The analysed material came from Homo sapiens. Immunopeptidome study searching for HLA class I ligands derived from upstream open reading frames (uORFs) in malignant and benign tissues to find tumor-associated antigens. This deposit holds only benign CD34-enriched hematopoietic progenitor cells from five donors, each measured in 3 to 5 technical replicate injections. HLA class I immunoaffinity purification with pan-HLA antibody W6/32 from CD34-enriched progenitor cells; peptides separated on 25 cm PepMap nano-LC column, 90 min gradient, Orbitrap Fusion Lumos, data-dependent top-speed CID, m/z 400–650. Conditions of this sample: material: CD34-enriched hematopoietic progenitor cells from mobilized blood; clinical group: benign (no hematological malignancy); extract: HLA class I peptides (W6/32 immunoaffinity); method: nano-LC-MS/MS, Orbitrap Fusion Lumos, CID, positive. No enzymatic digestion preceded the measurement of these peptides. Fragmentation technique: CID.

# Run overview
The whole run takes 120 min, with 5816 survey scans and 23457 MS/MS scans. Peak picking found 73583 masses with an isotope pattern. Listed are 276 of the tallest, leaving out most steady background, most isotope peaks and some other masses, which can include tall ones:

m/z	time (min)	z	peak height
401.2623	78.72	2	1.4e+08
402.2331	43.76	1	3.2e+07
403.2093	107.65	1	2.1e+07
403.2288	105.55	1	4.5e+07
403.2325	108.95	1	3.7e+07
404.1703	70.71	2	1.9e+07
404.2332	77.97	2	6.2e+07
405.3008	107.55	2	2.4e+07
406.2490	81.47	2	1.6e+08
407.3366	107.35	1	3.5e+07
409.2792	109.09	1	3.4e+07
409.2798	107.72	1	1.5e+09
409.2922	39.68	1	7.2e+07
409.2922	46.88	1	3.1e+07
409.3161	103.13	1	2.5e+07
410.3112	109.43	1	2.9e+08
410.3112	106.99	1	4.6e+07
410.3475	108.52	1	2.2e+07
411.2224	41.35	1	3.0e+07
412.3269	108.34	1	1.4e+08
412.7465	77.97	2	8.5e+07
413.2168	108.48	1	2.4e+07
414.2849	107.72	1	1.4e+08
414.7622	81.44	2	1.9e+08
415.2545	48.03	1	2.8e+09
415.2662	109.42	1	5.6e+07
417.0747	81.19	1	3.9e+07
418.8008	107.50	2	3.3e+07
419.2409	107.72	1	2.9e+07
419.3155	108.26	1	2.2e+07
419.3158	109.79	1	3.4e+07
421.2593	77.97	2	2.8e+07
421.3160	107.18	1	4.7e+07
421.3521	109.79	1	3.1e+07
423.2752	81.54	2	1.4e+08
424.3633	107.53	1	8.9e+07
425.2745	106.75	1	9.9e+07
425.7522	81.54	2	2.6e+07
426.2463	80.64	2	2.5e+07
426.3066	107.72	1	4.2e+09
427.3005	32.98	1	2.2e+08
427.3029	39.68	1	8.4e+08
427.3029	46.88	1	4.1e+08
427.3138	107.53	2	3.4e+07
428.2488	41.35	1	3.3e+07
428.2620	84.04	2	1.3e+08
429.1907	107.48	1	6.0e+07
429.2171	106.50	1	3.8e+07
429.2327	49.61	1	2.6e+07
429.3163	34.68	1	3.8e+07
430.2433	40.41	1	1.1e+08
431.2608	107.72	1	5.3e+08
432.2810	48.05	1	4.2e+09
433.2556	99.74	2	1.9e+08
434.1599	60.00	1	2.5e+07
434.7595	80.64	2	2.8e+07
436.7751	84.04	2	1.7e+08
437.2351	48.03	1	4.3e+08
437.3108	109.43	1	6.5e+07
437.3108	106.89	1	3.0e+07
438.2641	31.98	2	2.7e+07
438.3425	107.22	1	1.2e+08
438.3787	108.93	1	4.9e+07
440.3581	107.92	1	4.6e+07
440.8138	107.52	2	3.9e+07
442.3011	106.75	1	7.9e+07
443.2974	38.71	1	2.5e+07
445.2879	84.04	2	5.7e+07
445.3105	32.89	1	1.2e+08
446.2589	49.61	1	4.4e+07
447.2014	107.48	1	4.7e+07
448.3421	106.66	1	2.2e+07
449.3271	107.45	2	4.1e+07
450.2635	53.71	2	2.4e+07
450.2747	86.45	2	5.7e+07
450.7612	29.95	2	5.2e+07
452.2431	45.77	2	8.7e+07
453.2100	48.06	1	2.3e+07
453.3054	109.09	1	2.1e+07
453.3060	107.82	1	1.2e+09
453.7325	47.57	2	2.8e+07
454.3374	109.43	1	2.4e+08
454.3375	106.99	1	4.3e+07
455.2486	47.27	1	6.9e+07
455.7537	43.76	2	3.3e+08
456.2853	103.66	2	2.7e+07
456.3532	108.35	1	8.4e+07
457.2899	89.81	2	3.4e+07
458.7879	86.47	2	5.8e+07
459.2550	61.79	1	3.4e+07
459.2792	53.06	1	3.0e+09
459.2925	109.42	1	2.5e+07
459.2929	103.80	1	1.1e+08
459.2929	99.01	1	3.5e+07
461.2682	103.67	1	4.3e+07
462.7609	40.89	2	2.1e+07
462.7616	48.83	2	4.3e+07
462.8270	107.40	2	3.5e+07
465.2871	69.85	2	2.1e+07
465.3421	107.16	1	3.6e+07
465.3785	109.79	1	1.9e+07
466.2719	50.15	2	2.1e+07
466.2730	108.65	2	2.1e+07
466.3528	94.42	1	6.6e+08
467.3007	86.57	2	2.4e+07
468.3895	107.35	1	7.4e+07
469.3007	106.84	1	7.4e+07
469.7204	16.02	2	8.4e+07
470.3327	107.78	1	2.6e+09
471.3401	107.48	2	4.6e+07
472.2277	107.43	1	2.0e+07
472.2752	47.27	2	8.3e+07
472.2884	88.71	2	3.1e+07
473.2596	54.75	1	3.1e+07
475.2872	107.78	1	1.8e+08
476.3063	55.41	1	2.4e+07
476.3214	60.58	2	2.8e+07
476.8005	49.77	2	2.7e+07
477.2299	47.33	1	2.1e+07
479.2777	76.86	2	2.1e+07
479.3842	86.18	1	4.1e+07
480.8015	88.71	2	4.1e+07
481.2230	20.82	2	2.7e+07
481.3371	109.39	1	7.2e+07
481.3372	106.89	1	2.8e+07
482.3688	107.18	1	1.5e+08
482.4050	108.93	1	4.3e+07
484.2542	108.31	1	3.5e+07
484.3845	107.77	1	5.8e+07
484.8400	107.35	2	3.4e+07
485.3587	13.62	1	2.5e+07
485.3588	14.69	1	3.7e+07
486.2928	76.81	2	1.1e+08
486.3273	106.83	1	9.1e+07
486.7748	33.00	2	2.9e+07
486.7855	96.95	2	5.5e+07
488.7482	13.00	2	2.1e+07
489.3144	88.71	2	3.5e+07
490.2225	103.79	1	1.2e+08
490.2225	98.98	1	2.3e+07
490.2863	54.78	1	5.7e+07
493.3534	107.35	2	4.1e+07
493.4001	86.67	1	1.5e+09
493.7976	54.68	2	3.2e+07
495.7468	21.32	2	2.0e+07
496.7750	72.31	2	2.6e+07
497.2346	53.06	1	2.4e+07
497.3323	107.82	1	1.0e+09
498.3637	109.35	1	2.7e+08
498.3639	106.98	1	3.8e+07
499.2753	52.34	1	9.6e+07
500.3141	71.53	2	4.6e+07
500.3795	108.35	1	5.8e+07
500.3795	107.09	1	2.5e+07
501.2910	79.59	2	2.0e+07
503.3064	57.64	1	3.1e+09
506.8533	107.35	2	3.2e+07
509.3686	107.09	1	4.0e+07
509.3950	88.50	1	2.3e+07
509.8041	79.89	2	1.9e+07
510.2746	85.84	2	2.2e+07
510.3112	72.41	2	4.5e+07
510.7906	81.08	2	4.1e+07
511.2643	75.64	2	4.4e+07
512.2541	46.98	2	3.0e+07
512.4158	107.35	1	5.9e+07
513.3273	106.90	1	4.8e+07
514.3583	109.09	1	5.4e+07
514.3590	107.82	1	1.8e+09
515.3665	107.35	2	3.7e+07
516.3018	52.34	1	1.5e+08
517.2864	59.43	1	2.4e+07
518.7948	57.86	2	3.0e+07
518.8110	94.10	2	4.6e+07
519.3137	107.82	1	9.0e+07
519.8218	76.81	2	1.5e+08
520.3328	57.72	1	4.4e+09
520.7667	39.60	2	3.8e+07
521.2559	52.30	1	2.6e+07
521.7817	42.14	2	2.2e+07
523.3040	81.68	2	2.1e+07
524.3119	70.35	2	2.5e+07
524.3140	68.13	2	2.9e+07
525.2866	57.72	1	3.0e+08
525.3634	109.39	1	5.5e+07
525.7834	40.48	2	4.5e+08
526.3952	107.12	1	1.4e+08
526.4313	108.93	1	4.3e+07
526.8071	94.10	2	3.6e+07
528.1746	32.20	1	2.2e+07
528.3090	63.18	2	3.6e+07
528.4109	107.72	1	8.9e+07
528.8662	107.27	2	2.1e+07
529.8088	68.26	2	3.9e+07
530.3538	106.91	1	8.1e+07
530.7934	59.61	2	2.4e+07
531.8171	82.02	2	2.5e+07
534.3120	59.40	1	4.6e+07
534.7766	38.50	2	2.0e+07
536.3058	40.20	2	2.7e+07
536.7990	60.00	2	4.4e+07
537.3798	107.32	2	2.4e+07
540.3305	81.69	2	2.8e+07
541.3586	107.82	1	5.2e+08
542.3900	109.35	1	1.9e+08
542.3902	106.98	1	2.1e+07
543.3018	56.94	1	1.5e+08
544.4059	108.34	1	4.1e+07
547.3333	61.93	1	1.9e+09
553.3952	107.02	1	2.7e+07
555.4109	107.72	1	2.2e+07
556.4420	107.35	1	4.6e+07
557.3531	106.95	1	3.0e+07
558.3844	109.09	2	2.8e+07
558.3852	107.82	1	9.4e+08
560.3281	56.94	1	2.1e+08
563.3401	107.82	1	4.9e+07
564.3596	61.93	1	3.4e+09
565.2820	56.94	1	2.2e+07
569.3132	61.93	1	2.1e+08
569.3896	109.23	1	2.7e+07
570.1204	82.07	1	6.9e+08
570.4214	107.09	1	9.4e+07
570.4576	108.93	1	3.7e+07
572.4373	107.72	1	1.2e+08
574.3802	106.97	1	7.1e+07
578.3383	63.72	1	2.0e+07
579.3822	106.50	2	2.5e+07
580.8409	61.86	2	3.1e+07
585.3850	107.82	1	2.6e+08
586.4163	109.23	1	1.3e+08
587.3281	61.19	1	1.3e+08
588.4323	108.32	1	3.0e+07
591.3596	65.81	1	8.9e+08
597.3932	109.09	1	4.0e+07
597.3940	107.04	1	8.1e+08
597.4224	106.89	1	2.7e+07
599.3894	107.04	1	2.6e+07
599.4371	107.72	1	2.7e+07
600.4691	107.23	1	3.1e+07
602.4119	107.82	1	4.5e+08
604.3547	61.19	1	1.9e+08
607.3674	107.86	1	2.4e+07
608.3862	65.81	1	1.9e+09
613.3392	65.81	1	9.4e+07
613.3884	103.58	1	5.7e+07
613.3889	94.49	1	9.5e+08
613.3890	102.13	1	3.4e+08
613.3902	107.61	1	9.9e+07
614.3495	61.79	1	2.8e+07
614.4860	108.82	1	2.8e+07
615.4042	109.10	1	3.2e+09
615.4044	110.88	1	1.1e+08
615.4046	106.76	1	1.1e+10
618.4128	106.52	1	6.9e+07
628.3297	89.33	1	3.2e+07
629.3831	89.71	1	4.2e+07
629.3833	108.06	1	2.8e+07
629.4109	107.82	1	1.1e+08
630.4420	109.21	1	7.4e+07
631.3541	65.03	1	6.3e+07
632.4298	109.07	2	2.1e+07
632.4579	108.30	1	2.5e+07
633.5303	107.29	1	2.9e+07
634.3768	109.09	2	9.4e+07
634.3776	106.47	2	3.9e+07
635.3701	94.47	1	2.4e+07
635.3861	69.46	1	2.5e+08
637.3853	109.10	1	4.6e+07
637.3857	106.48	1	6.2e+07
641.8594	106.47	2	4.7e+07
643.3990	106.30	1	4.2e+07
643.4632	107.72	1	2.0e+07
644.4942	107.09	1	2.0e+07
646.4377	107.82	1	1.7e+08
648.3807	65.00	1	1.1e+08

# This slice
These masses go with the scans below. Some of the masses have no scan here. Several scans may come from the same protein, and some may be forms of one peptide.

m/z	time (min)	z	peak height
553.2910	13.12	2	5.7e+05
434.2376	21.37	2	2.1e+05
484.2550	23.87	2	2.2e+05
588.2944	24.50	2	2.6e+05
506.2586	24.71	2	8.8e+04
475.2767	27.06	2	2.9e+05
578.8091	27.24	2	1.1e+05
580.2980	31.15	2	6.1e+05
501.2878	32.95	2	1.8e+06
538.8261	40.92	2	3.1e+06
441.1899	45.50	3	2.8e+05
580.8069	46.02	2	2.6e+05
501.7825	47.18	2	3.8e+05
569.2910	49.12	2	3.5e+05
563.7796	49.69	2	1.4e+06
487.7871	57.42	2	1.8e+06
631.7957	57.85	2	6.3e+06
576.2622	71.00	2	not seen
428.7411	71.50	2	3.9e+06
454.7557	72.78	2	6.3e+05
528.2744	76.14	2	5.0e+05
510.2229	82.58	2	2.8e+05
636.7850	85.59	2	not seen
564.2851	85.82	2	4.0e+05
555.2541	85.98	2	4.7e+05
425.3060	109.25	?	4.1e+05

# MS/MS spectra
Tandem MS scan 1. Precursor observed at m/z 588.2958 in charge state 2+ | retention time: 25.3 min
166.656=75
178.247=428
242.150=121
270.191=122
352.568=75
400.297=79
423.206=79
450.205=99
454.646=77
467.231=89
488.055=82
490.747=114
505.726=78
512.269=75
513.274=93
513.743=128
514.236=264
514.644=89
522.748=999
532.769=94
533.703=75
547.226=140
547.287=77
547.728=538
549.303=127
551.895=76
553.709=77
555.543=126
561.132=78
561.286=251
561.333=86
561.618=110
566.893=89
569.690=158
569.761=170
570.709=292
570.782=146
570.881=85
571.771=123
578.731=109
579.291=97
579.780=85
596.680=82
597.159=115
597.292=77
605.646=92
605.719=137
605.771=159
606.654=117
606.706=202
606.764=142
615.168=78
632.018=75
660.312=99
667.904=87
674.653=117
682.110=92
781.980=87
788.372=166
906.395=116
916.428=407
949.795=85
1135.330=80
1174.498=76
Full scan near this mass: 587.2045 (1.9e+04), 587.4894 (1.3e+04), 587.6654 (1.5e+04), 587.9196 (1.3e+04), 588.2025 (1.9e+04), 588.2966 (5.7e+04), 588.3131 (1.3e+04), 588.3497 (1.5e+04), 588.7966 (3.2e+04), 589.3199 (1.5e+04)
Ions assigned: 906.395 is y7 | 270.191 is b2 | 513.274 is b4 | 660.312 is b5 | 788.372 is b6 | 916.428 is b7 | 522.748 is b8++ | 242.150 is y2-H2O | 450.205 is b7-NH3++ | 513.743 is b8-H2O++ | 514.236 is b8-NH3++ | 579.291 is prec-H2O++ | 579.780 is prec-NH3++ | 547.226 is internal-RDQM(ox)
Likeliest peptide: IRDQM(ox)QQQL
Reliability: confident, 99%
Protein: Lamin-B1 (LMNB1, P20700)

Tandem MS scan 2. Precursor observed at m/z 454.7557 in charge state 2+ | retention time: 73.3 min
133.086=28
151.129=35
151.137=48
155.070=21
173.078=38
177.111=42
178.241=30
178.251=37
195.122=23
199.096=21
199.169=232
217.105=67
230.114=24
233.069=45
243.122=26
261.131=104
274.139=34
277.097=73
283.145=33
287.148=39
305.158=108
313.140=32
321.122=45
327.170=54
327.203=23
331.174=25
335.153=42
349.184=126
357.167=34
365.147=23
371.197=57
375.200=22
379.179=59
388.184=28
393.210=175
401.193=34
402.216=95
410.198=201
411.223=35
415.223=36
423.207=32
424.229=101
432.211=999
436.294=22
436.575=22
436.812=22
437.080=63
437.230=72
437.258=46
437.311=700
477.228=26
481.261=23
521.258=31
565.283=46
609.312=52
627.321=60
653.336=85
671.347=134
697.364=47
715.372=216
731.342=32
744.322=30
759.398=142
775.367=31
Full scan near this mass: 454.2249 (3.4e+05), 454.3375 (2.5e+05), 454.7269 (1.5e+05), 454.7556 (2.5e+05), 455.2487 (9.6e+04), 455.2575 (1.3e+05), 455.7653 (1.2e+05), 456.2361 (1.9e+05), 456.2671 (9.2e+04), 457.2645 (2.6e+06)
Ions assigned: none
Likeliest peptide: no peptide assigned

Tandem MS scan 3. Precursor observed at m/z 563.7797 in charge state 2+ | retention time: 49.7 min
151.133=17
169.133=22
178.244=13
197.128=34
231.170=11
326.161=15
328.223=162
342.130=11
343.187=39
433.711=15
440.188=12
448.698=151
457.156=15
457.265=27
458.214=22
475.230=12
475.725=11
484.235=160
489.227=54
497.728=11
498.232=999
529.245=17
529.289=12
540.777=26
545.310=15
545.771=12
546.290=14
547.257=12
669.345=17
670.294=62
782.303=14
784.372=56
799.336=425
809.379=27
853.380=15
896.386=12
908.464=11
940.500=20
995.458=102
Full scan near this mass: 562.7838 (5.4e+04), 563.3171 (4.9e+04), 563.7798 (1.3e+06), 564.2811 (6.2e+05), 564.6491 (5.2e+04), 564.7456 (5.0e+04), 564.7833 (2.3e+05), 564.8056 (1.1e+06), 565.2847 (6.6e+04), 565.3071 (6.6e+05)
Ions assigned: 231.170 is y2 | 328.223 is y3 | 457.265 is y4 | 669.345 is y6 | 784.372 is y7 | 343.187 is b2 | 458.214 is b3 | 670.294 is b5 | 799.336 is b6 | 896.386 is b7 | 448.698 is b7++ | 995.458 is b8 | 498.232 is b8++ | 326.161 is b2-NH3 | 782.303 is b6-NH3 | 440.188 is b7-NH3++ | 489.227 is b8-H2O++ | 169.133 is internal-PV-CO | 197.128 is internal-PV | 342.130 is internal-PDE | 457.156 is internal-DPDE
Likeliest peptide: WRDPDEPVL
Reliability: confident, 99%
Protein: Aldo-keto reductase family 1 member A1 (AKR1A1, P14550)

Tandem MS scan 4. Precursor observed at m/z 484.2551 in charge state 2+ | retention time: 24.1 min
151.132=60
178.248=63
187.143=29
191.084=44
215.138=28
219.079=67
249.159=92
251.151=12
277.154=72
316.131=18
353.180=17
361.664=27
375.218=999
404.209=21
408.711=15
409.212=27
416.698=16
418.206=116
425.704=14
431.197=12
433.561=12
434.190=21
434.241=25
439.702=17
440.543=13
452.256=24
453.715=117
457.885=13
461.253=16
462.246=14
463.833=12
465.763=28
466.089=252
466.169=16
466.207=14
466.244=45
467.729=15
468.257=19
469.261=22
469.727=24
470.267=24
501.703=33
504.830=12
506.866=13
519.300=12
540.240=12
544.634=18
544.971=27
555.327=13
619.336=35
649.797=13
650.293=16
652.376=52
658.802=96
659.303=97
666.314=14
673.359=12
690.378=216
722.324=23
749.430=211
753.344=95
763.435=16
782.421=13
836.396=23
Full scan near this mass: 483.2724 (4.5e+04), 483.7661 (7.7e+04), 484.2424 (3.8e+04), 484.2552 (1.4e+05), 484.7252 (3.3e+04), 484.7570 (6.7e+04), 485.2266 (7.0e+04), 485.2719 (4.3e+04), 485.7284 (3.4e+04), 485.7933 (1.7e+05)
Ions assigned: 555.327 is y5 | 652.376 is y6 | 749.430 is y7 | 375.218 is y7++ | 219.079 is b2 | 316.131 is b3 | 466.207 is b5-H2O | 191.084 is a2 | 452.256 is prec-CH4SO++
Likeliest peptide: M(ox)APPAHKSI
Reliability: confident, 98%
Protein: Protein TASOR 2 (TASOR2, Q5VWN6)

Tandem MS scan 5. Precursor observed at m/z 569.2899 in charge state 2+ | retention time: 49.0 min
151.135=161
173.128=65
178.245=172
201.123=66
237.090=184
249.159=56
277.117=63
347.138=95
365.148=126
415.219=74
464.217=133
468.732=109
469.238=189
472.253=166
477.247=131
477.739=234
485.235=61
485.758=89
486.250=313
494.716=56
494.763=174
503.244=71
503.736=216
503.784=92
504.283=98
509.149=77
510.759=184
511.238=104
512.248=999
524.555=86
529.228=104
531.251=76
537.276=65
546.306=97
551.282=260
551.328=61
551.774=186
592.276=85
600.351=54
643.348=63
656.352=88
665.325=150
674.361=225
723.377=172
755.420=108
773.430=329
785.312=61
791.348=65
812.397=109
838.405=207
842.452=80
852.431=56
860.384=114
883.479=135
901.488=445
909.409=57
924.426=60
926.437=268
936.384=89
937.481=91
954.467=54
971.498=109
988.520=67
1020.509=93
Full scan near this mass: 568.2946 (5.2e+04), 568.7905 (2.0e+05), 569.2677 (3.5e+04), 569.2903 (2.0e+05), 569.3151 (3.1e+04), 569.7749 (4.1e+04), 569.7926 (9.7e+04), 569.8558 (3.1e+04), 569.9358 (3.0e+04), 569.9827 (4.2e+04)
Ions assigned: 237.090 is y2 | 365.148 is y3 | 464.217 is y4 | 592.276 is y5 | 852.431 is y7 | 546.306 is b4 | 674.361 is b5 | 773.430 is b6 | 901.488 is b7 | 988.520 is b8 | 494.763 is b8++ | 347.138 is y3-H2O | 656.352 is b5-H2O | 755.420 is b6-H2O | 883.479 is b7-H2O | 971.498 is b8-NH3 | 485.758 is b8-H2O++ | 486.250 is b8-NH3++
Likeliest peptide: ERFLQVQSM
Reliability: confident, 99%
Protein: Dedicator of cytokinesis protein 2 (DOCK2, Q92608)
Probable second peptide in the scan: LPNFKQNEF (2+, m/z 568.79): 472.253 is b4 | 600.351 is b5 | 665.325 is y5 | 812.397 is y6 | 842.452 is b7 | 926.437 is y7

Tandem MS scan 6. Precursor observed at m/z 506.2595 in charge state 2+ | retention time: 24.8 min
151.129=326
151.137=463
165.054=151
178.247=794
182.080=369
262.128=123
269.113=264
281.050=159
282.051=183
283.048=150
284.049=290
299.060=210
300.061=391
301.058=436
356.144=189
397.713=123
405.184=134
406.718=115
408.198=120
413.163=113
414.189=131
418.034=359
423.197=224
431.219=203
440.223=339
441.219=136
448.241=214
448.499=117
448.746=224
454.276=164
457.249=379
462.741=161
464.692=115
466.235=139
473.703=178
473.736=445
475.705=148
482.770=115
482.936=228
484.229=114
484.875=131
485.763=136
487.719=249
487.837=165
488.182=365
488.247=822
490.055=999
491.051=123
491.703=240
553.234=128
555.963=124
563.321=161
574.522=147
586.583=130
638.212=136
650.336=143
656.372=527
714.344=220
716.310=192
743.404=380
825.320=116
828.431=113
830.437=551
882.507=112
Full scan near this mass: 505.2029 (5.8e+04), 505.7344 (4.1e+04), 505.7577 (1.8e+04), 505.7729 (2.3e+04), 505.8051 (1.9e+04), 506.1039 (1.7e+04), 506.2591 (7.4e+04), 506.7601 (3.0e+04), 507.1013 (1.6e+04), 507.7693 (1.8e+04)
Ions assigned: 182.080 is y1 | 269.113 is y2 | 356.144 is y3 | 714.344 is y6 | 462.741 is y8++ | 454.276 is b4 | 656.372 is b6 | 743.404 is b7 | 830.437 is b8 | 406.718 is b8-H2O++
Likeliest peptide: SPLRTTSSY
Reliability: confident, 99%
Protein: Homeodomain-interacting protein kinase 1 (HIPK1, Q86Z02)

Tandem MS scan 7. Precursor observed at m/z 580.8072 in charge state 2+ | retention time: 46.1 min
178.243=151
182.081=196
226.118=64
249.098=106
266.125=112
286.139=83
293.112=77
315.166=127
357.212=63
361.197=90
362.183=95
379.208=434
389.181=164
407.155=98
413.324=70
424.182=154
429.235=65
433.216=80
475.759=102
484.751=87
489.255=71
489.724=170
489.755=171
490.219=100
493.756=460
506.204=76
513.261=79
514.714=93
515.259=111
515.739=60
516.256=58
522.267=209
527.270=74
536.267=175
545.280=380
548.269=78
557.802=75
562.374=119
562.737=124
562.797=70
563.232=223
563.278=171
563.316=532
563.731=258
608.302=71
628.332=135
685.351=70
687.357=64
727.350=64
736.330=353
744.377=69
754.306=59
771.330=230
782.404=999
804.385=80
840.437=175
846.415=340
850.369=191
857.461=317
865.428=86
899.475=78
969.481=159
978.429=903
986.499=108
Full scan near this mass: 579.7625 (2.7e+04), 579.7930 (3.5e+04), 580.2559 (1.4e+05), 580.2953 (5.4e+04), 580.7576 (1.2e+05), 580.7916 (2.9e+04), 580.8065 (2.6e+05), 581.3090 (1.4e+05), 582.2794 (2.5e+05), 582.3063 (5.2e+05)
Ions assigned: 628.332 is y7 | 685.351 is y8 | 782.404 is y9 | 266.125 is b2 | 379.208 is b3 | 687.357 is b7 | 744.377 is b8 | 857.461 is b9 | 429.235 is b9++ | 986.499 is b10 | 493.756 is b10++ | 522.267 is b11++ | 286.139 is y3-H2O | 249.098 is b2-NH3 | 361.197 is b3-H2O | 362.183 is b3-NH3 | 516.256 is b5-NH3 | 727.350 is b8-NH3 | 840.437 is b9-NH3 | 969.481 is b10-NH3 | 484.751 is b10-H2O++
Likeliest peptide: QHIPGPGGIEGV
Reliability: confident, 99%
Protein: Syntaxin-binding protein 5 (STXBP5, Q5T5C0)

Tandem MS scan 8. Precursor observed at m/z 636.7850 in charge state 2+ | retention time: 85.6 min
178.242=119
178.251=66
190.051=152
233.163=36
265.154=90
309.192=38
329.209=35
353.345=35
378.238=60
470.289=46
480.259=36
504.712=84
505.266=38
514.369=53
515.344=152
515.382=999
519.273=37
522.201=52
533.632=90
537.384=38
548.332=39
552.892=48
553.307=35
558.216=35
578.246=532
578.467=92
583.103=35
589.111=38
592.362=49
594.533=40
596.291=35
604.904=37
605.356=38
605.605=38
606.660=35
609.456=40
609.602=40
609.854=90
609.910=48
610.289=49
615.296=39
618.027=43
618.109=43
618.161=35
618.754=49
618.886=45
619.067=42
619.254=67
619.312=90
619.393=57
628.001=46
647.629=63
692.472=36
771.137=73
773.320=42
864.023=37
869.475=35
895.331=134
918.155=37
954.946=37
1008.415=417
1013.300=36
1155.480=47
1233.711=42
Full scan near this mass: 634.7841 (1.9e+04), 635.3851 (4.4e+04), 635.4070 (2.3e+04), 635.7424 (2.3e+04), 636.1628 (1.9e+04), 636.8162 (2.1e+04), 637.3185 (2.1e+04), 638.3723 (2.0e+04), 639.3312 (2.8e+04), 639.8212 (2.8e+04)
Ions assigned: 265.154 is y2 | 378.238 is y3 | 522.201 is b4 | 619.254 is b5 | 895.331 is b7 | 1008.415 is b8 | 1155.480 is b9
Likeliest peptide: FMQDPM(ox)EIFV
Reliability: confident, 98%
Protein: Spliceosome RNA helicase DDX39B (DDX39B, Q13838)

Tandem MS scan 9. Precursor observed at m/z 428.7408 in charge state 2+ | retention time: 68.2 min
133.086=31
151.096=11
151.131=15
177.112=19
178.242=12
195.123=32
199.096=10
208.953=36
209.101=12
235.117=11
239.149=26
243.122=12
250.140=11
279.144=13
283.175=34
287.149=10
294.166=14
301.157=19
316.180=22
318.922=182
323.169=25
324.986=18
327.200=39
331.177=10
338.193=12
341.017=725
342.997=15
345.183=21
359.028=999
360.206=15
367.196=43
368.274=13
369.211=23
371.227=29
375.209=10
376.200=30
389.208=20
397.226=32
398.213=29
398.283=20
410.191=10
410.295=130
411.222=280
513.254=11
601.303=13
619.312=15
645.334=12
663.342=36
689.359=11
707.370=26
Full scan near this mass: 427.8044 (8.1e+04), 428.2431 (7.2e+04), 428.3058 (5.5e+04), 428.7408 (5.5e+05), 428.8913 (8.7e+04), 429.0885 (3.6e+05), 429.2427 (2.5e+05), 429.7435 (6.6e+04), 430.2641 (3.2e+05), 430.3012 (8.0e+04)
Ions assigned: none
Likeliest peptide: none found

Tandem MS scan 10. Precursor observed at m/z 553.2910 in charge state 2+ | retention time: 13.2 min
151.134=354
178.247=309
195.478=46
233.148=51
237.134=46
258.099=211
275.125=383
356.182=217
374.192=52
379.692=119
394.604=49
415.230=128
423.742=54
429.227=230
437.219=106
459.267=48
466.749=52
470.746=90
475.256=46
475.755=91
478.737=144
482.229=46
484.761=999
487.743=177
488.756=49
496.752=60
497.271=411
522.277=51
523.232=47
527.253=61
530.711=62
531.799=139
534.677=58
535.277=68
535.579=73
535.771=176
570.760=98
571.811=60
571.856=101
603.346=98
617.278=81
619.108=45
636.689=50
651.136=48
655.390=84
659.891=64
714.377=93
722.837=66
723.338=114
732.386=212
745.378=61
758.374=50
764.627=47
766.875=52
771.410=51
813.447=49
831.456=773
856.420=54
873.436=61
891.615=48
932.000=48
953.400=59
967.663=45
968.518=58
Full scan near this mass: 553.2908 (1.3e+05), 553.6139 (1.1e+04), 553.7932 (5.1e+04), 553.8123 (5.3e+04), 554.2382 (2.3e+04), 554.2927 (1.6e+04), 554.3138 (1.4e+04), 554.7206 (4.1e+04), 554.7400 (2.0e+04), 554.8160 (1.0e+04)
Ions assigned: 233.148 is y2 | 603.346 is y6 | 732.386 is y7 | 831.456 is y8 | 968.518 is y9 | 484.761 is y9++ | 275.125 is b2 | 374.192 is b3 | 617.278 is b5 | 745.378 is b6 | 873.436 is b8 | 437.219 is b8++ | 487.743 is b9++ | 714.377 is y7-H2O | 813.447 is y8-H2O | 475.755 is y9-H2O++ | 356.182 is b3-H2O | 478.737 is b9-H2O++ | 237.134 is internal-HV
Likeliest peptide: HHVENKGATL
Reliability: confident, 99%
Protein: Dedicator of cytokinesis protein 2 (DOCK2, Q92608)

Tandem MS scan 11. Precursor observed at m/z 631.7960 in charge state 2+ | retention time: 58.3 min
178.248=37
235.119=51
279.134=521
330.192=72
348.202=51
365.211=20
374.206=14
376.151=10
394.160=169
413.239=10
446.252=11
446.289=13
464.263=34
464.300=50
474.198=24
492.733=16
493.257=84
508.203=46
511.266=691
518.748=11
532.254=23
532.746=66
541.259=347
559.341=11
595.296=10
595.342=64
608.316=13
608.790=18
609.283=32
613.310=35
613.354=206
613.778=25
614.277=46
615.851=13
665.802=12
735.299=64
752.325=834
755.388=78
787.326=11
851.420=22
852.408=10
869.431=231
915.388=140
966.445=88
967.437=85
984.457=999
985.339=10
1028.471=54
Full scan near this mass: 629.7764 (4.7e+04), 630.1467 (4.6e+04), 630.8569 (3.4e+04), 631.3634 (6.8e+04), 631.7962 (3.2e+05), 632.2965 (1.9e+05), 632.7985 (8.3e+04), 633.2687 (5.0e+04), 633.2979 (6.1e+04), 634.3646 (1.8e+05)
Ions assigned: 279.134 is y2 | 394.160 is y3 | 508.203 is y4 | 752.325 is y6 | 915.388 is y7 | 1028.471 is y8 | 235.119 is b2 | 348.202 is b3 | 511.266 is b4 | 608.316 is b5 | 755.388 is b6 | 869.431 is b7 | 984.457 is b8 | 492.733 is b8++ | 541.259 is b9++ | 376.151 is y3-H2O | 735.299 is y6-NH3 | 330.192 is b3-H2O | 493.257 is b4-H2O | 851.420 is b7-H2O | 852.408 is b7-NH3 | 966.445 is b8-H2O | 967.437 is b8-NH3 | 532.254 is b9-H2O++ | 532.746 is b9-NH3++ | 374.206 is internal-PLY | 474.198 is internal-PFND
Likeliest peptide: HPLYPFNDPY
Reliability: confident, 99%
Protein: Aldo-keto reductase family 1 member A1 (AKR1A1, P14550)

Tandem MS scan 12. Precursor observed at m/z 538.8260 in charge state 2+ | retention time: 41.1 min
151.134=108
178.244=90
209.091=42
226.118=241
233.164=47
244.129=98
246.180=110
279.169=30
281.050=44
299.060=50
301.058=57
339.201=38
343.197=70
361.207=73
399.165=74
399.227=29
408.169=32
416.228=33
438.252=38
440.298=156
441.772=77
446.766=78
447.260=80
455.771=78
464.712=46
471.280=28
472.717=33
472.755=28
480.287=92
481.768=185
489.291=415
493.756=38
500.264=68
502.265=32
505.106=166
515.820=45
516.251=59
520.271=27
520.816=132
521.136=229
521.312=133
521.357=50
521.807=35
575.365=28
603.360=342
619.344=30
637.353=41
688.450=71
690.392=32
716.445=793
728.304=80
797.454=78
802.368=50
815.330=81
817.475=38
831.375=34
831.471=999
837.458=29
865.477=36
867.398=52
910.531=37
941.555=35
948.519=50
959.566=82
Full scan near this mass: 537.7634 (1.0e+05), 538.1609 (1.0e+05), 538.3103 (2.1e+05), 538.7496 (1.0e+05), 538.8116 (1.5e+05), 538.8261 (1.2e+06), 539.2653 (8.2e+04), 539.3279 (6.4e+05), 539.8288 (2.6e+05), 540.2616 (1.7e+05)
Ions assigned: 246.180 is y2 | 361.207 is y3 | 637.353 is y5 | 440.298 is b4 | 603.360 is b5 | 716.445 is b6 | 831.471 is b7 | 959.566 is b8 | 480.287 is b8++ | 343.197 is y3-H2O | 619.344 is y5-H2O | 941.555 is b8-H2O | 471.280 is b8-H2O++ | 575.365 is a5 | 688.450 is a6 | 244.129 is internal-DK | 447.260 is internal-LAVY
Likeliest peptide: RLAVYIDKV
Reliability: confident, 99%
Protein: Lamin-B1 (LMNB1, P20700)

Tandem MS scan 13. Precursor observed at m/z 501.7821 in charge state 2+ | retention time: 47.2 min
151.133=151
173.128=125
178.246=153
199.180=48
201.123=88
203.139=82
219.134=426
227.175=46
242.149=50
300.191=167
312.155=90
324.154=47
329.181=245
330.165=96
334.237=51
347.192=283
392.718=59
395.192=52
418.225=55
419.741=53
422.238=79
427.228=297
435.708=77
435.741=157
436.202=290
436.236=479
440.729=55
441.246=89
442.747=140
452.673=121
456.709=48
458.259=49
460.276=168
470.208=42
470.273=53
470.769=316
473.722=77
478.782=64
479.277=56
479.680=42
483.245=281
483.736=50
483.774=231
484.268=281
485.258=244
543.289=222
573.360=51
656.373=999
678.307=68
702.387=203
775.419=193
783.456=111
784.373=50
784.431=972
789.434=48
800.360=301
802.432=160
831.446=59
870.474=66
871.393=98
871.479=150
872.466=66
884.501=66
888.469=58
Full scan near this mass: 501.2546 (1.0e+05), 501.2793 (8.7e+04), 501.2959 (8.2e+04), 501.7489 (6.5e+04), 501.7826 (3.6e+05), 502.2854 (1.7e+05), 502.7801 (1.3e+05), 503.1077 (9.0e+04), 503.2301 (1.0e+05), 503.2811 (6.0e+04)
Ions assigned: 219.134 is y2 | 347.192 is y3 | 460.276 is y4 | 573.360 is y5 | 775.419 is y7 | 543.289 is b5 | 656.373 is b6 | 784.431 is b7 | 392.718 is b7++ | 436.236 is b8++ | 201.123 is y2-H2O | 329.181 is y3-H2O | 330.165 is y3-NH3 | 427.228 is b8-H2O++ | 199.180 is internal-LI-CO | 227.175 is internal-LI | 242.149 is internal-IQ
Likeliest peptide: ARDSLIQSL
Reliability: confident, 99%
Protein: DNA repair protein RAD50 (RAD50, Q92878)

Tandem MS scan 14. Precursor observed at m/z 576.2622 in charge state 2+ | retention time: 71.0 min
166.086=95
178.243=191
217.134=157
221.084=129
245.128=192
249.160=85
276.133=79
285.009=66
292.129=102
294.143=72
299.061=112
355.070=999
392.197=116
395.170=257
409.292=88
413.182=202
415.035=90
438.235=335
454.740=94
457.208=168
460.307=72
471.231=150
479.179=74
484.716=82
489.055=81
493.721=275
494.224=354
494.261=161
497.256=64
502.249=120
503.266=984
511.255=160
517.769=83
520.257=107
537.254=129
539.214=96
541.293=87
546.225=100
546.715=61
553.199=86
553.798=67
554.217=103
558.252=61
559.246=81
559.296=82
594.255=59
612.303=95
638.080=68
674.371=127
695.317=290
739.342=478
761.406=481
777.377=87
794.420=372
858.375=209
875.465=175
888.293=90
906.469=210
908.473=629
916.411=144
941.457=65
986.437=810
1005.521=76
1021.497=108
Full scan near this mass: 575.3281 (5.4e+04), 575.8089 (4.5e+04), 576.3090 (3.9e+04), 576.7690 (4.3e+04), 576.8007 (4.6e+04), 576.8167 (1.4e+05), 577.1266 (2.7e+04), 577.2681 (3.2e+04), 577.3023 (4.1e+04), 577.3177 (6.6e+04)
Ions assigned: 166.086 is y1 | 294.143 is y2 | 457.208 is y3 | 739.342 is y6 | 413.182 is b3 | 695.317 is b6 | 858.375 is b7 | 986.437 is b8 | 276.133 is y2-H2O | 395.170 is b3-H2O
Likeliest peptide: EPWPGQYQF
Reliability: confident, 99%
Protein: Beta-galactosidase (GLB1, P16278)
Probable second peptide in the scan: FPFSDKLGEL (2+, m/z 576.80): 245.128 is b2 | 392.197 is b3 | 594.255 is b5 | 674.371 is y6 | 761.406 is y7 | 908.473 is y8 | 1005.521 is y9 | 1021.497 is b9

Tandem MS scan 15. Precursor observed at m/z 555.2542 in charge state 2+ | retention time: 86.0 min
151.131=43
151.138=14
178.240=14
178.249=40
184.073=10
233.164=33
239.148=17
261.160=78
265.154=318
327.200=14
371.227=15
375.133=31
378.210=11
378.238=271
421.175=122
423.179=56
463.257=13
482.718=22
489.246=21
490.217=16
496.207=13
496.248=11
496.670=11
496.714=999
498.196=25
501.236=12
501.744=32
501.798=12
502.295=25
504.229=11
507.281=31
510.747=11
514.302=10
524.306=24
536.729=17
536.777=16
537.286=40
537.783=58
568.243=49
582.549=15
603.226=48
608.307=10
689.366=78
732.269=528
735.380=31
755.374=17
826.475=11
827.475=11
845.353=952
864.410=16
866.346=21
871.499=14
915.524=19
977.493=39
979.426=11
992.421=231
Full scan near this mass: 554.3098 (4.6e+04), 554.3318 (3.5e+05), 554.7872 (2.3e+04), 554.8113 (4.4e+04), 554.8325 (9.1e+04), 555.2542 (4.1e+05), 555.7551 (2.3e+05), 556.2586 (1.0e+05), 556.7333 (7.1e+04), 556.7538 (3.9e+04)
Relative to scan 8, the neutral mass is about 163.06 Da lighter. Shared peaks include scan 8's y2 and y3. Moved by the same mass: that scan's b7 to 732.269 (b6 here), b8 to 845.353 (b7 here), b9 to 992.421 (b8 here).
Ions assigned: 265.154 is y2 | 378.238 is y3 | 507.281 is y4 | 735.380 is y6 | 375.133 is b3 | 603.226 is b5 | 732.269 is b6 | 845.353 is b7 | 992.421 is b8 | 233.164 is internal-IF-CO | 261.160 is internal-IF
Likeliest peptide: MQDPMEIFV
Reliability: confident, 99%
Protein: Spliceosome RNA helicase DDX39B (DDX39B, Q13838)

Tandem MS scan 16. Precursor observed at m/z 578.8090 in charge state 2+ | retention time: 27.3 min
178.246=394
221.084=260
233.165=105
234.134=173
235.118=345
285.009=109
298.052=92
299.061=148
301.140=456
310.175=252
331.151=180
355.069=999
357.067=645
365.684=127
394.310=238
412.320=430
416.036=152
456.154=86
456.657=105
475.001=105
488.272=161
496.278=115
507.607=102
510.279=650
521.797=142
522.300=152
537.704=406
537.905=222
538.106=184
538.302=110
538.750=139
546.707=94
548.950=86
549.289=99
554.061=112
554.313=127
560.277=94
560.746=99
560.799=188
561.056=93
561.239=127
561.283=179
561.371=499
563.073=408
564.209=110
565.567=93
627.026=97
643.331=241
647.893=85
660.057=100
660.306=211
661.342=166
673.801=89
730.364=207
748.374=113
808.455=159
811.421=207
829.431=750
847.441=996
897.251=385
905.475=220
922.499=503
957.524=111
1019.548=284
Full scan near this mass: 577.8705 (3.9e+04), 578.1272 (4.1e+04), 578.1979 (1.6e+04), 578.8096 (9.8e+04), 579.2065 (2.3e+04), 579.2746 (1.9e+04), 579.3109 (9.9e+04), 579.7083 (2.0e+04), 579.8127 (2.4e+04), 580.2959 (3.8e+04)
Ions assigned: 310.175 is y2 | 496.278 is y4 | 808.455 is y7 | 922.499 is y8 | 1019.548 is y9 | 510.279 is y9++ | 235.118 is b2 | 661.342 is b6 | 748.374 is b7 | 847.441 is b8 | 488.272 is b9++ | 905.475 is y8-NH3 | 331.151 is b3-H2O | 643.331 is b6-H2O | 730.364 is b7-H2O | 365.684 is b7-H2O++ | 829.431 is b8-H2O | 957.524 is b9-H2O
Likeliest peptide: HPNNVVSVKY
Reliability: confident, 99%
Protein: Kinesin-like protein KIF21A (KIF21A, Q7Z4S6)

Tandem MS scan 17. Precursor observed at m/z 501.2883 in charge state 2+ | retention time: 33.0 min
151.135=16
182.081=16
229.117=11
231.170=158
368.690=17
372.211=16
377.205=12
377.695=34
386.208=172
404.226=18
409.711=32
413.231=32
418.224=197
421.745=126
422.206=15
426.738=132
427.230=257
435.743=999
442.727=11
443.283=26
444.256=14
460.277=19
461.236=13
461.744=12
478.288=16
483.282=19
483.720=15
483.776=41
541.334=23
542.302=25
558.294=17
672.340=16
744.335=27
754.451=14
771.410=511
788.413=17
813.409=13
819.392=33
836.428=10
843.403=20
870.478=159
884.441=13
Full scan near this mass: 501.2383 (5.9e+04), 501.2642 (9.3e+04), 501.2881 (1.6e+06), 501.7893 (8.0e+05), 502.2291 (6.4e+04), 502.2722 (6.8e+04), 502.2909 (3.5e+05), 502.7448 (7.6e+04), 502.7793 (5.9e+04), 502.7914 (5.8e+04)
Ions assigned: 231.170 is y2 | 444.256 is b4 | 558.294 is b5 | 672.340 is b6 | 771.410 is b7 | 386.208 is b7++ | 870.478 is b8 | 435.743 is b8++ | 427.230 is b4-NH3 | 377.205 is b7-H2O++ | 377.695 is b7-NH3++ | 426.738 is b8-H2O++
Likeliest peptide: SRVTNNVVL
Reliability: confident, 99%
Protein: Protein Mis18-beta (OIP5, O43482)

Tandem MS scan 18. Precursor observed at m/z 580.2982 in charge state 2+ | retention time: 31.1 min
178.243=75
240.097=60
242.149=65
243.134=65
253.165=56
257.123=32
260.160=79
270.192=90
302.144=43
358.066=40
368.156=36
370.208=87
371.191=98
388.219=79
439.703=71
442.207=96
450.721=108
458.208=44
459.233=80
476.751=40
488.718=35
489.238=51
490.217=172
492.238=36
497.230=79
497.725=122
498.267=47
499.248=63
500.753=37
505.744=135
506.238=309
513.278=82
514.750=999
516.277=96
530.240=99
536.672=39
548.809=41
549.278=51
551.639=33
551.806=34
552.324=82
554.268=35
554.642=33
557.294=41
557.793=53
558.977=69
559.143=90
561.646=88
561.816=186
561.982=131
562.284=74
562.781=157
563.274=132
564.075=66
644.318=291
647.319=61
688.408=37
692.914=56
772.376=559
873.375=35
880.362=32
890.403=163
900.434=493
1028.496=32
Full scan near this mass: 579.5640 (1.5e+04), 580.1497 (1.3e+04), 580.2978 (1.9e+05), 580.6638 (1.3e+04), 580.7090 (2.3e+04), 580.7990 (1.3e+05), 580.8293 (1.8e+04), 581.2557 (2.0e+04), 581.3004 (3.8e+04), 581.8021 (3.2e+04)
Compared with scan 1, this peptide measures about 16.00 Da lighter. Shared peaks include that scan's b2 and b4. Shifted by that mass, divided by the ion's charge: scan 1's b5 to 644.318, b6 to 772.376, b7 to 900.434, b8++ to 514.750, y7 to 890.403.
Ions assigned: 260.160 is y2 | 388.219 is y3 | 516.277 is y4 | 647.319 is y5 | 890.403 is y7 | 270.192 is b2 | 513.278 is b4 | 644.318 is b5 | 772.376 is b6 | 900.434 is b7 | 450.721 is b7++ | 1028.496 is b8 | 514.750 is b8++ | 242.149 is y2-H2O | 243.134 is y2-NH3 | 370.208 is y3-H2O | 371.191 is y3-NH3 | 498.267 is y4-H2O | 499.248 is y4-NH3 | 873.375 is y7-NH3 | 253.165 is b2-NH3 | 442.207 is b7-NH3++ | 505.744 is b8-H2O++ | 506.238 is b8-NH3++ | 257.123 is internal-QQ
Likeliest peptide: IRDQMQQQL
Reliability: confident, 99%
Protein: Lamin-B1 (LMNB1, P20700)

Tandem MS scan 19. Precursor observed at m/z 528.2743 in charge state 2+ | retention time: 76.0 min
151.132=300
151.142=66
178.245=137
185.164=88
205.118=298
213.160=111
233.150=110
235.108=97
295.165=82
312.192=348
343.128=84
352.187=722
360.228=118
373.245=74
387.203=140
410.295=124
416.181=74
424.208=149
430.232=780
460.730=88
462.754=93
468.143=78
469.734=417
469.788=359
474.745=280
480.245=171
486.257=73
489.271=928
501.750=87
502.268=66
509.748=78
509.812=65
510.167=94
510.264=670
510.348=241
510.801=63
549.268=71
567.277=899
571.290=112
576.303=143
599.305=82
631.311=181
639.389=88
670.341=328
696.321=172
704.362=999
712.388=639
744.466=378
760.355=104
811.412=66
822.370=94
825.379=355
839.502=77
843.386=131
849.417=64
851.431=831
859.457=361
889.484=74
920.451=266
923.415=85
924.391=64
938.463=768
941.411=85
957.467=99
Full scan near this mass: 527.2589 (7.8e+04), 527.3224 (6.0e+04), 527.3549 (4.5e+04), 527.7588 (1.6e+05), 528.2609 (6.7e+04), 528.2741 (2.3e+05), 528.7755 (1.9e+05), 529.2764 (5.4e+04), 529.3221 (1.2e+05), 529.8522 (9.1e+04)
Ions assigned: 205.118 is y2 | 352.187 is y3 | 480.245 is y4 | 567.277 is y5 | 696.321 is y6 | 843.386 is y7 | 213.160 is b2 | 360.228 is b3 | 489.271 is b4 | 576.303 is b5 | 704.362 is b6 | 851.431 is b7 | 938.463 is b8 | 549.268 is y5-H2O | 825.379 is y7-H2O | 920.451 is b8-H2O | 185.164 is a2 | 235.108 is internal-FS
Likeliest peptide: VLFESQFSV
Reliability: confident, 99%
Protein: Signal transducer and activator of transcription 5A (STAT5A, P42229)
Probable second peptide in the scan: ALSEMVEYI (2+, m/z 527.76): 295.165 is y2 | 424.208 is y3 | 631.311 is b6 | 760.355 is b7 | 923.415 is b8

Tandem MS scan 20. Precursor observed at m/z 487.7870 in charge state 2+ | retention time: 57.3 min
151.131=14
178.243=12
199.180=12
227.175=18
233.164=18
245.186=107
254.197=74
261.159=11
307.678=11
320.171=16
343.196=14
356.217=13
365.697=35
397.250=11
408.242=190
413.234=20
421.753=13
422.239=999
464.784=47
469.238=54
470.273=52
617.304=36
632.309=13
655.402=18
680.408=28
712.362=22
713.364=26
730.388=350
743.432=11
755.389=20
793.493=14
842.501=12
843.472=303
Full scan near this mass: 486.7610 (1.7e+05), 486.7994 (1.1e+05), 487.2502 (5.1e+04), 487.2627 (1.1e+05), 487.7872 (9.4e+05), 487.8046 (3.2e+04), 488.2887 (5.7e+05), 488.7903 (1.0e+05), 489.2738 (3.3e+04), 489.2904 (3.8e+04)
Ions assigned: 245.186 is y2 | 655.402 is y6 | 320.171 is b2 | 617.304 is b5 | 730.388 is b6 | 365.697 is b6++ | 843.472 is b7 | 422.239 is b7++ | 227.175 is y2-H2O | 793.493 is y7-H2O | 397.250 is y7-H2O++ | 713.364 is b6-NH3 | 413.234 is b7-H2O++ | 356.217 is internal-EII
Likeliest peptide: YRAPEIIL
Reliability: possible, 45%
Other candidates: YRAPEILL (unlikely, 25%); YRAPEIII (unlikely, 20%)
The sequence fits with Ile and with Leu.
Protein: Homeodomain-interacting protein kinase 1 (HIPK1, Q86Z02) (or a close relative)

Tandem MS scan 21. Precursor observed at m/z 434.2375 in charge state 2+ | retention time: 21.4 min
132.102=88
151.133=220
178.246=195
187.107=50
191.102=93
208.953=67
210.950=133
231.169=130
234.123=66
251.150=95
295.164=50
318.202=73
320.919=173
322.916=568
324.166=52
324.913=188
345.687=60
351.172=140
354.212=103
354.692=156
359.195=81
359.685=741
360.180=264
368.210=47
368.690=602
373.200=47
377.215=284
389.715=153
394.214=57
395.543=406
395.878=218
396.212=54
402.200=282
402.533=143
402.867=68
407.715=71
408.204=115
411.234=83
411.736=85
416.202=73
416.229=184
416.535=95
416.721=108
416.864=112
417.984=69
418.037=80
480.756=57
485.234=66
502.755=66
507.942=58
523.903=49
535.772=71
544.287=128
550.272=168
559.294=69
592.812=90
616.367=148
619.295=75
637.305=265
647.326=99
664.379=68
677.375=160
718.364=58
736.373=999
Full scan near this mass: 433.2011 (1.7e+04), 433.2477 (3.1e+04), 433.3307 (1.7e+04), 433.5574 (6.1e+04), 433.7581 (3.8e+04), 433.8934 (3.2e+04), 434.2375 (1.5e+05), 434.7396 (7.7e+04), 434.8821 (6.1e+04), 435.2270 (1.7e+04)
Ions assigned: 132.102 is y1 | 231.169 is y2 | 318.202 is y3 | 550.272 is b5 | 637.305 is b6 | 736.373 is b7 | 368.690 is b7++ | 619.295 is b6-H2O | 718.364 is b7-H2O | 359.685 is b7-H2O++ | 360.180 is b7-NH3++
Likeliest peptide: VHNQASVL
Reliability: confident, 99%
Protein: Homeodomain-interacting protein kinase 1 (HIPK1, Q86Z02)

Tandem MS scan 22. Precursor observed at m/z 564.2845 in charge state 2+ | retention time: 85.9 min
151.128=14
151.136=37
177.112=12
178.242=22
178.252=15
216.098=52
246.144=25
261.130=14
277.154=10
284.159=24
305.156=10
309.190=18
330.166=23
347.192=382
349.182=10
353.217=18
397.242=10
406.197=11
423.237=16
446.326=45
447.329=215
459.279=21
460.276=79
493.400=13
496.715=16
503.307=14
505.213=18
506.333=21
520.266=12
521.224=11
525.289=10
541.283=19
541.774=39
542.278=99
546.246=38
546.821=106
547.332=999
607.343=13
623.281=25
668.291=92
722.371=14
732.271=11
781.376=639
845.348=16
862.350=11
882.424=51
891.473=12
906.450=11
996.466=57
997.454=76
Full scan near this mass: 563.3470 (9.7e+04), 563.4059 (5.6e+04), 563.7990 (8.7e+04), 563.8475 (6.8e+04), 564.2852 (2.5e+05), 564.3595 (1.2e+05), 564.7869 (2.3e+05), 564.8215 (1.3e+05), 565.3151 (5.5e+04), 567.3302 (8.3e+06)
Ions assigned: 246.144 is y2 | 347.192 is y3 | 460.276 is y4 | 607.343 is y5 | 722.371 is y6 | 277.154 is b2 | 406.197 is b3 | 521.224 is b4 | 668.291 is b5 | 781.376 is b6 | 882.424 is b7 | 996.466 is b8 | 330.166 is y3-NH3
Likeliest peptide: YLEDFITNI
Reliability: confident, 99%
Protein: Exocyst complex component 6 (EXOC6, Q8TAG9)

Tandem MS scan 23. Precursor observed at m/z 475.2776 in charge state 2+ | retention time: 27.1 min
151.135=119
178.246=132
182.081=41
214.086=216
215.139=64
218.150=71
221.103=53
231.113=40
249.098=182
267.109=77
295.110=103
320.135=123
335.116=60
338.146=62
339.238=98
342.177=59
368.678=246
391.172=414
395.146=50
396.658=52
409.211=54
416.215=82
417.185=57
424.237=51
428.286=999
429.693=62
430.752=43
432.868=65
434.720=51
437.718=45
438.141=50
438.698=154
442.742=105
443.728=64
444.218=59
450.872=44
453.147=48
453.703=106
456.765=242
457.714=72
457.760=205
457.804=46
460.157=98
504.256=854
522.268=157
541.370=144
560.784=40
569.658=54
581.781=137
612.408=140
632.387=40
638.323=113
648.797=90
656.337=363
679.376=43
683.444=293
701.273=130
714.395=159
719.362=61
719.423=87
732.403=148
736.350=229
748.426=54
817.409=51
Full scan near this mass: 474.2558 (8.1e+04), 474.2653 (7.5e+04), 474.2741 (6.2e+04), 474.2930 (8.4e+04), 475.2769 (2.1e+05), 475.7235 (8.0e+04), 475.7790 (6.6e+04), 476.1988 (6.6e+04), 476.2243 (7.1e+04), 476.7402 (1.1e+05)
Ions assigned: 218.150 is y2 | 428.286 is y4 | 541.370 is y5 | 612.408 is y6 | 683.444 is y7 | 267.109 is b2 | 338.146 is b3 | 522.268 is b5 | 732.403 is b7 | 430.752 is b8++ | 249.098 is b2-H2O | 320.135 is b3-H2O | 391.172 is b4-H2O | 504.256 is b5-H2O | 714.395 is b7-H2O | 339.238 is internal-PLK
Likeliest peptide: EHAAIPLKA
Reliability: confident, 99%
Protein: Dedicator of cytokinesis protein 2 (DOCK2, Q92608)

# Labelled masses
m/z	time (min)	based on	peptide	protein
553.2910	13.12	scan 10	HHVENKGATL	DOCK2
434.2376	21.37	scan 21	VHNQASVL	HIPK1
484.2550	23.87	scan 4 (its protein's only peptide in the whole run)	M(ox)APPAHKSI	TASOR2 (rests on one peptide)
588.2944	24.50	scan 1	IRDQM(ox)QQQL	LMNB1
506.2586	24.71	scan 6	SPLRTTSSY	HIPK1
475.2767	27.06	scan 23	EHAAIPLKA	DOCK2
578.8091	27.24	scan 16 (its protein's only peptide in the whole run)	HPNNVVSVKY	KIF21A (rests on one peptide)
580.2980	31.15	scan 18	IRDQMQQQL	LMNB1
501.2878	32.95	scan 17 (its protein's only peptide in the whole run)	SRVTNNVVL	OIP5 (rests on one peptide)
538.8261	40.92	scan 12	RLAVYIDKV	LMNB1
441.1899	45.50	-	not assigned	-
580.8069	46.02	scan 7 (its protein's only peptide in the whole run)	QHIPGPGGIEGV	STXBP5 (rests on one peptide)
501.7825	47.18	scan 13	ARDSLIQSL	RAD50
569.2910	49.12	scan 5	ERFLQVQSM	DOCK2
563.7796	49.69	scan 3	WRDPDEPVL	AKR1A1
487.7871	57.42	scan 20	YRAPEIIL (I or L uncertain)	HIPK1 (or a close relative)
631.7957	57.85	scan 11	HPLYPFNDPY	AKR1A1
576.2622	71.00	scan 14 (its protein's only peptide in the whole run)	EPWPGQYQF	GLB1 (rests on one peptide)
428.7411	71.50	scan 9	likely an ethoxylated polymer, one of a series 44.026 Da apart in neutral mass	-
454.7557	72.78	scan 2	not assigned	-
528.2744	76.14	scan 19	VLFESQFSV	STAT5A
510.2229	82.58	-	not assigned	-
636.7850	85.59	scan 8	FMQDPM(ox)EIFV	DDX39B
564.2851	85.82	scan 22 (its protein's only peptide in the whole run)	YLEDFITNI	EXOC6 (rests on one peptide)
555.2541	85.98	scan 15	MQDPMEIFV	DDX39B
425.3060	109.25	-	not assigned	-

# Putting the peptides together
- Scans 1, 12 and 18: 2 peptides of Lamin-B1 (LMNB1, P20700). These scans cover residues 42-50 and 349-357 of its 586 residues.
- Scans 3 and 11: 2 peptides of Aldo-keto reductase family 1 member A1 (AKR1A1, P14550). These scans cover residues 220-228 and 316-325 of its 325 residues.
- Scans 5, 10 and 23: 3 peptides of Dedicator of cytokinesis protein 2 (DOCK2, Q92608). These scans cover residues 112-120, 573-582 and 1737-1745 of its 1830 residues.
- Scans 6, 20 and 21: 3 peptides of Homeodomain-interacting protein kinase 1 (HIPK1, Q86Z02). These scans cover residues 358-365, 582-589 and 872-880 of its 1210 residues. 1 of the peptides could also come from a close relative.
- Scans 8 and 15: 2 peptides of Spliceosome RNA helicase DDX39B (DDX39B, Q13838). These scans cover residues 242-251 of its 428 residues.